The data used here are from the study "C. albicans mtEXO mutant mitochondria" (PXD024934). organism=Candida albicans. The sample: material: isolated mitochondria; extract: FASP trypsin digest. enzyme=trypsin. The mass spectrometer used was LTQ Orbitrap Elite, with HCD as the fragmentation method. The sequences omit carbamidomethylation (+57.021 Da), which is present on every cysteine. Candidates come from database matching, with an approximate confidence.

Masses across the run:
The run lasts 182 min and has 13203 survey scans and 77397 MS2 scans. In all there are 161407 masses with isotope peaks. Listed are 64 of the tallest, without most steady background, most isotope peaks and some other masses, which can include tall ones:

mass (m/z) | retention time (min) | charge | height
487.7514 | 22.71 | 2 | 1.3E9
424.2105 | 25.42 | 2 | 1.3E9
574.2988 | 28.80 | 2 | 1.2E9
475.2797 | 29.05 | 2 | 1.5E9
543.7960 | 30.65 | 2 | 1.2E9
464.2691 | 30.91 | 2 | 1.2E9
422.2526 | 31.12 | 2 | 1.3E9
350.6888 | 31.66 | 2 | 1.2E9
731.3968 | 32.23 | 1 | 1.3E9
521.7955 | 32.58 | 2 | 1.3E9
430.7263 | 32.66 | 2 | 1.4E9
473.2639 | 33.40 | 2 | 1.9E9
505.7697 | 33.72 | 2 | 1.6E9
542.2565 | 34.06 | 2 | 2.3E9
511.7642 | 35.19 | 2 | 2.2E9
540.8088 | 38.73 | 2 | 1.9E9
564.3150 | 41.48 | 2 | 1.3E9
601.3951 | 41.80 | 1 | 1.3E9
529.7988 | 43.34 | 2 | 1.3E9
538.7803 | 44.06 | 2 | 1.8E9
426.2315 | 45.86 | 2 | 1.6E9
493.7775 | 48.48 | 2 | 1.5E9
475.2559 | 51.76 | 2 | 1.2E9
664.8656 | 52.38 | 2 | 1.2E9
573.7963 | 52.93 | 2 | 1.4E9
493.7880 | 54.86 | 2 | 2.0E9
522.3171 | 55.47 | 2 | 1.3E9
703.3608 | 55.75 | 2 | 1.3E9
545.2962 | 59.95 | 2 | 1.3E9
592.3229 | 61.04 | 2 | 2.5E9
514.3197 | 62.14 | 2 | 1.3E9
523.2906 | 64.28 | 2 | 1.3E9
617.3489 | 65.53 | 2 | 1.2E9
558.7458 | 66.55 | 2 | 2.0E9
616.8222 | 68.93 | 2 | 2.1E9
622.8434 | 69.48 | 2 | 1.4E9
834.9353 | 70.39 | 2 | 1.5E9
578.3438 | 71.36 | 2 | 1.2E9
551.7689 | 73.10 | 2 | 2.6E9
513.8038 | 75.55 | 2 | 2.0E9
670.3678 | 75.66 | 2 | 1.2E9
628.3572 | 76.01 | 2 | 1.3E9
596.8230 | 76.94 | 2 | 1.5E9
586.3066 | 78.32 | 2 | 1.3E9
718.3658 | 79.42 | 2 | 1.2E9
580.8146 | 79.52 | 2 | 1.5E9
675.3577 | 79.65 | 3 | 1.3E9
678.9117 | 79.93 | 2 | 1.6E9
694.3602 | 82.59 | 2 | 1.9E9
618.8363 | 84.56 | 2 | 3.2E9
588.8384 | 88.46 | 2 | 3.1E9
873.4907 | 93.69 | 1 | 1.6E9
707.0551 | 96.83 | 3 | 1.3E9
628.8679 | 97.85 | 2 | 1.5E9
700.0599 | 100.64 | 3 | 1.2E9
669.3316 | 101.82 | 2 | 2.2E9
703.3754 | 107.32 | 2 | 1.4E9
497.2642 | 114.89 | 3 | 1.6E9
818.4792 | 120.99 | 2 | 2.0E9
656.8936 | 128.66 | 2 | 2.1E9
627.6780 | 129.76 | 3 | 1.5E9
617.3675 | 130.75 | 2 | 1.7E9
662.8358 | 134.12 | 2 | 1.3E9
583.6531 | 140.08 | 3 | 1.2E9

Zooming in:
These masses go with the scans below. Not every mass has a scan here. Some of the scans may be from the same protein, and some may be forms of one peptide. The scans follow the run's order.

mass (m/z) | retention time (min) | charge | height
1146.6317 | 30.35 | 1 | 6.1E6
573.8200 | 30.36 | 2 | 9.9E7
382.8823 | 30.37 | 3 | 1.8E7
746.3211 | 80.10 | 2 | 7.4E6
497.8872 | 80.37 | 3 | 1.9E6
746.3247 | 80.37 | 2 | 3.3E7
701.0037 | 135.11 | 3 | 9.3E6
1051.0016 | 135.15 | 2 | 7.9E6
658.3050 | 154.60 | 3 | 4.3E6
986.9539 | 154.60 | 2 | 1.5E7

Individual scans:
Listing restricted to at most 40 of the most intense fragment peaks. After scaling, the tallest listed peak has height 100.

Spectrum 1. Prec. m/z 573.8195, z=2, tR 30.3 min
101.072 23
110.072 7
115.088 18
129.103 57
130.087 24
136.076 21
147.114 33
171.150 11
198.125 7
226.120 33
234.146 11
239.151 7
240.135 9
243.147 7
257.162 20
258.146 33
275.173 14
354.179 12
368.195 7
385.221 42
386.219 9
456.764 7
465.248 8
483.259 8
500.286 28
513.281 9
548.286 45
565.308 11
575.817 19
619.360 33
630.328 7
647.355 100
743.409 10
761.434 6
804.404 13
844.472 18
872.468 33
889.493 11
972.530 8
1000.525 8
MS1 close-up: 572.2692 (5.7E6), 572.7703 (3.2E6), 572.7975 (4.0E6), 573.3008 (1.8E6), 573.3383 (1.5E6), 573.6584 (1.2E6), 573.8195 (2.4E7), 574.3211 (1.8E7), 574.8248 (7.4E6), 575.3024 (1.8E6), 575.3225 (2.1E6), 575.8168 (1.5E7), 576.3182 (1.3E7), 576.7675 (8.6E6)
ID: RIDYVPQQK
Est. probability: 99%
Protein: Sphingolipid C9-methyltransferase (MTS1, Q5APD4)
Peak identities: 101.072 is Imm-Q | 129.103 is y1-H2O | 130.087 is y1-NH3 | 136.076 is Imm-Y | 147.114 is y1 | 198.125 is int. PQ-CO | 226.120 is int. PQ | 257.162 is y2-H2O | 258.146 is y2-NH3 | 275.173 is y2 | 354.179 is int. PQQ | 368.195 is b3-NH3 | 385.221 is b3 | 483.259 is y4-NH3 | 500.286 is y4 | 548.286 is b4 | 565.308 is parent-NH3^2 | 619.360 is a5 | 630.328 is b5-NH3 | 647.355 is b5 | 844.472 is a7 | 872.468 is b7 | 972.530 is a8 | 1000.525 is b8

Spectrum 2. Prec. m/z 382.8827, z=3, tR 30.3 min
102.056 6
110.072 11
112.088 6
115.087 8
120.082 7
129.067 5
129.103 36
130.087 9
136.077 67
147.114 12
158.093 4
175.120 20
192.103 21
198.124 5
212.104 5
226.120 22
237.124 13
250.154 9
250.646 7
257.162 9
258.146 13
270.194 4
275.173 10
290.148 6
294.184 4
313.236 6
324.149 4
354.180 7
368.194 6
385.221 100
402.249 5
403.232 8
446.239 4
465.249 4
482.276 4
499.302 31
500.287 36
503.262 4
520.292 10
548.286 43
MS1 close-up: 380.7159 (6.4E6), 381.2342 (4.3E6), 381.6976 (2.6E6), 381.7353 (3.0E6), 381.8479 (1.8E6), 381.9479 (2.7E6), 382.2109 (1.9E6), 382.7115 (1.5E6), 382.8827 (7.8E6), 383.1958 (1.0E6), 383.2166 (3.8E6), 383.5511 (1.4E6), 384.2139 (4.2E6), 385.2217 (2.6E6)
The same neutral mass as scan 1, in a different charge state and at about the same time. Recurring here: that scan's b3, b4, y1, y2 and y4.
ID: RIDYVPQQK
Est. probability: 99%
Protein: Sphingolipid C9-methyltransferase (MTS1, Q5APD4)
Peak identities: 112.088 is Imm-R-NH3 | 129.103 is y1-H2O | 130.087 is y1-NH3 | 136.077 is Imm-Y | 147.114 is y1 | 198.124 is int. PQ-CO | 226.120 is int. PQ | 250.646 is y4^2 | 257.162 is y2-H2O | 258.146 is y2-NH3 | 270.194 is b2 | 275.173 is y2 | 354.180 is int. PQQ | 368.194 is b3-NH3 | 385.221 is b3 | 403.232 is y3 | 482.276 is y4-H2O | 500.287 is y4 | 520.292 is a4 | 548.286 is b4

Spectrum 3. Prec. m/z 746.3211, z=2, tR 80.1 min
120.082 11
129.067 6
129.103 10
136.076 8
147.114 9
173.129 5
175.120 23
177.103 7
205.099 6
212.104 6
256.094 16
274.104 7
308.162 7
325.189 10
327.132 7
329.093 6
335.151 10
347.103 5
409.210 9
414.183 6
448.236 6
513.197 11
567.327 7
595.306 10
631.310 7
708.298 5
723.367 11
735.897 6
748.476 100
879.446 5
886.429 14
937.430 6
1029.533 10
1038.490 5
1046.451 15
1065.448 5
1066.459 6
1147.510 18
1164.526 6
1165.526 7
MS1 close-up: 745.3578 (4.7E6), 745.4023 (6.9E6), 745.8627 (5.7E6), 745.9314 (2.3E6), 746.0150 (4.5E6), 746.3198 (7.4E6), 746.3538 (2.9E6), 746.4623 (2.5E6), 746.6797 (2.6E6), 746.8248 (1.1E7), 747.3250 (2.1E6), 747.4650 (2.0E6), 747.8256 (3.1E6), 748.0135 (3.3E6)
ID: N[+0.9840]GTATCYQFICR
Est. probability: 98%
Protein: Sphingolipid C9-methyltransferase (MTS1, Q5APD4)
Peak identities: 120.082 is Imm-F | 136.076 is Imm-Y | 175.120 is y1 | 256.094 is b3-H2O | 274.104 is b3 | 327.132 is b4-H2O | 335.151 is y2 | 448.236 is y3 | 595.306 is y4 | 723.367 is y5 | 886.429 is y6 | 1046.451 is y7 | 1147.510 is y8

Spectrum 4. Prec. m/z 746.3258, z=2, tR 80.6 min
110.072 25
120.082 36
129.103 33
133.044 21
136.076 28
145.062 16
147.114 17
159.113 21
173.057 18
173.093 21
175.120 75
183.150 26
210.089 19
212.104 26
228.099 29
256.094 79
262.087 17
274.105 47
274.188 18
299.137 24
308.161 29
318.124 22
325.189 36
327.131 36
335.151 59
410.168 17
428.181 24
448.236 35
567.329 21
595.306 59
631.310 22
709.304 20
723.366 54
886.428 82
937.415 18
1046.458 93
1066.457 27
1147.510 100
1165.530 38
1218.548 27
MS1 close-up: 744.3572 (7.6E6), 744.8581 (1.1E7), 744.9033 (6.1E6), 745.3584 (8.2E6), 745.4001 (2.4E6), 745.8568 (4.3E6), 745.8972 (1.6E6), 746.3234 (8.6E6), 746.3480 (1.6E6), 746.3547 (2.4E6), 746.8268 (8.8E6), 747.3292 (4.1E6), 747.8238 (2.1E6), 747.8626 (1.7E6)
The same precursor as scan 3. Recurring here: scan 3's y1, y2, y3, y4, y5, y6, y7 and y8.
ID: N[+0.9840]GTATCYQFICR
Est. probability: 99%
Protein: Sphingolipid C9-methyltransferase (MTS1, Q5APD4)
Peak identities: 120.082 is Imm-F | 133.044 is Imm-C(cam) | 136.076 is Imm-Y | 145.062 is a2 | 173.057 is b2 | 173.093 is int. TA | 175.120 is y1 | 256.094 is b3-H2O | 262.087 is int. TC | 274.105 is b3 | 318.124 is y2-NH3 | 327.131 is b4-H2O | 335.151 is y2 | 428.181 is b5-H2O | 448.236 is y3 | 595.306 is y4 | 723.366 is y5 | 886.428 is y6 | 1046.458 is y7 | 1147.510 is y8 | 1218.548 is y9

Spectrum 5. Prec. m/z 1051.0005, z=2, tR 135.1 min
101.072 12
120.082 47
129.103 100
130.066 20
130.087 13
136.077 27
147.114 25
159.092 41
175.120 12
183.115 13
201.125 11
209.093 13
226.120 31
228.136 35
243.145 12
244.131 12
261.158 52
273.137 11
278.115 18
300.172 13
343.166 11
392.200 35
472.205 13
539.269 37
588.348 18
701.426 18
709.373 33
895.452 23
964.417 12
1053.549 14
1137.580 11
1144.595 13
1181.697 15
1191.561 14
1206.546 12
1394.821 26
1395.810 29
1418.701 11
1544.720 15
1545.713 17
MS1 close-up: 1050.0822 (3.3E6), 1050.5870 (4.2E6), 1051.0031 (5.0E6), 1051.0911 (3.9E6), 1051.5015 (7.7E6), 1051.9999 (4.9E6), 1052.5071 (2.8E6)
ID: KNWQYEDLEWGLFMNK
Est. probability: 99%
Protein: Sphingolipid C9-methyltransferase (MTS1, Q5APD4)
Peak identities: 101.072 is Imm-Q | 120.082 is Imm-F | 129.103 is y1-H2O | 130.087 is y1-NH3 | 136.077 is Imm-Y | 147.114 is y1 | 159.092 is Imm-W | 226.120 is b2-NH3 | 243.145 is b2 | 244.131 is y2-NH3 | 261.158 is y2 | 392.200 is y3 | 539.269 is y4 | 709.373 is y6 | 895.452 is y7 | 964.417 is b7 | 1137.580 is y9 | 1206.546 is b9 | 1544.720 is y12 | 1545.713 is b12-NH3

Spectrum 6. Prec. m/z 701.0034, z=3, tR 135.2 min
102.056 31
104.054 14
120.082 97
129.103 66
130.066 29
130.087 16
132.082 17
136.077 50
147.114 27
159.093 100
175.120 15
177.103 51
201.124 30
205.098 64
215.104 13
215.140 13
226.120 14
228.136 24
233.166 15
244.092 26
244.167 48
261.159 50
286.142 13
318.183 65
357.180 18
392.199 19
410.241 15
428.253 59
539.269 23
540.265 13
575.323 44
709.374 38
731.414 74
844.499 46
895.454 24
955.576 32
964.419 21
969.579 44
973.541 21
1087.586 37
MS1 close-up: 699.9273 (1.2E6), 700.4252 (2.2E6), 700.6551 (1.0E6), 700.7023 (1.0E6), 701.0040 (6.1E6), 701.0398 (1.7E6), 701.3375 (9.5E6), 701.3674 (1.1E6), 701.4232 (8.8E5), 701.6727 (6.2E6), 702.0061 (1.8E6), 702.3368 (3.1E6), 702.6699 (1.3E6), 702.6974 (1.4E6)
The same neutral mass as scan 5, at another charge and at about the same time. Recurring here: scan 5's b7, y1, y2, y3, y4, y6 and y7.
ID: KNWQYEDLEWGLFMNK
Est. probability: 90%
Protein: Sphingolipid C9-methyltransferase (MTS1, Q5APD4)
Peak identities: 102.056 is Imm-E | 104.054 is Imm-M | 120.082 is Imm-F | 129.103 is y1-H2O | 130.087 is y1-NH3 | 136.077 is Imm-Y | 147.114 is y1 | 159.093 is Imm-W | 226.120 is b2-NH3 | 261.159 is y2 | 318.183 is int. GLF | 392.199 is y3 | 539.269 is y4 | 540.265 is b4-NH3 | 709.374 is y6 | 895.454 is y7 | 964.419 is b7

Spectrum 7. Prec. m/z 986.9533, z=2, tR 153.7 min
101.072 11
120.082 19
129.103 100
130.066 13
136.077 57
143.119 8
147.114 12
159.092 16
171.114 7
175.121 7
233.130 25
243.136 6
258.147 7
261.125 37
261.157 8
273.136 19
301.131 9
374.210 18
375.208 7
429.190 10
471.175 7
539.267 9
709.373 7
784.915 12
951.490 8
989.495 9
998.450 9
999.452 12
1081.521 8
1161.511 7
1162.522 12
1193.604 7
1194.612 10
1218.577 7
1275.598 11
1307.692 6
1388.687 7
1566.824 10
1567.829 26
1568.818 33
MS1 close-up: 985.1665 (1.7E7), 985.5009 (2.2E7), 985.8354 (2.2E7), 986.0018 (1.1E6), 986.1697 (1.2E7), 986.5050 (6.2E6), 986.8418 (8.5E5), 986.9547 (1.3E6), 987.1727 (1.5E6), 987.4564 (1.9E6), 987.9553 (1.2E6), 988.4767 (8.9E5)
Against scan 5, the neutral mass is about 128.09 Da lighter. The peaks in common include that scan's y1, y2, y4 and y6.
ID: NWQYEDLEWGLFMNK
Est. probability: 90%
Protein: Sphingolipid C9-methyltransferase (MTS1, Q5APD4)
Peak identities: 101.072 is Imm-Q | 120.082 is Imm-F | 129.103 is y1-H2O | 136.077 is Imm-Y | 147.114 is y1 | 159.092 is Imm-W | 261.157 is y2 | 273.136 is a2 | 301.131 is b2 | 429.190 is b3 | 539.267 is y4 | 709.373 is y6

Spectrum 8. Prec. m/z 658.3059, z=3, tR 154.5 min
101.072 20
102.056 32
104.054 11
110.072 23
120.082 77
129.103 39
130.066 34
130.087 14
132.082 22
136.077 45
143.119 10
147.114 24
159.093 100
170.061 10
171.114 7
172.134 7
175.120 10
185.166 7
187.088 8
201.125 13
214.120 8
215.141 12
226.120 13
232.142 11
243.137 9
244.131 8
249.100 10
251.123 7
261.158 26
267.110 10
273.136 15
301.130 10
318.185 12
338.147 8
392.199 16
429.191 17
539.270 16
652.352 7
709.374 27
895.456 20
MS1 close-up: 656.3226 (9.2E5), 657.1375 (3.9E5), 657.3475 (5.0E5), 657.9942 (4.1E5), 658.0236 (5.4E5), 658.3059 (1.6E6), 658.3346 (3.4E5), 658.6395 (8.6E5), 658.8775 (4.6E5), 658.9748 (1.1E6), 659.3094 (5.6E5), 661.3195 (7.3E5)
Same neutral mass as scan 7, in a different charge state. Recurring here: scan 7's b2, b3, y1, y2, y4 and y6.
ID: NWQYEDLEWGLFMNK
Est. probability: 99%
Protein: Sphingolipid C9-methyltransferase (MTS1, Q5APD4)
Peak identities: 101.072 is Imm-Q | 102.056 is Imm-E | 104.054 is Imm-M | 120.082 is Imm-F | 129.103 is y1-H2O | 130.087 is y1-NH3 | 136.077 is Imm-Y | 143.119 is int. GL-CO | 147.114 is y1 | 159.093 is Imm-W | 171.114 is int. GL | 215.141 is int. LE-CO | 243.137 is int. LE | 244.131 is y2-NH3 | 261.158 is y2 | 273.136 is a2 | 301.130 is b2 | 318.185 is int. GLF | 392.199 is y3 | 429.191 is b3 | 539.270 is y4 | 652.352 is y5 | 709.374 is y6 | 895.456 is y7

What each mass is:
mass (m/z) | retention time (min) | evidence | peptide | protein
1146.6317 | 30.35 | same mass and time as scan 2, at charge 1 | RIDYVPQQK | MTS1
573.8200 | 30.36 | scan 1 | RIDYVPQQK | MTS1
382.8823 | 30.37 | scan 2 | RIDYVPQQK | MTS1
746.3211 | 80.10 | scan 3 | N[+0.9840]GTATCYQFICR | MTS1
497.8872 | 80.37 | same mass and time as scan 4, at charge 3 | N[+0.9840]GTATCYQFICR | MTS1
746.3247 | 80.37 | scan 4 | N[+0.9840]GTATCYQFICR | MTS1
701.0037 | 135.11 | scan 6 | KNWQYEDLEWGLFMNK | MTS1
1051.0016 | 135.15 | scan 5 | KNWQYEDLEWGLFMNK | MTS1
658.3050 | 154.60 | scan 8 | NWQYEDLEWGLFMNK | MTS1
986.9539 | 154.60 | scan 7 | NWQYEDLEWGLFMNK | MTS1

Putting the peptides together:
- Scans 1, 2, 3, 4, 5, 6, 7 and 8: 4 peptides of Sphingolipid C9-methyltransferase (MTS1, Q5APD4). These scans cover residues 371-386, 465-476 and 484-492 of its 513 residues.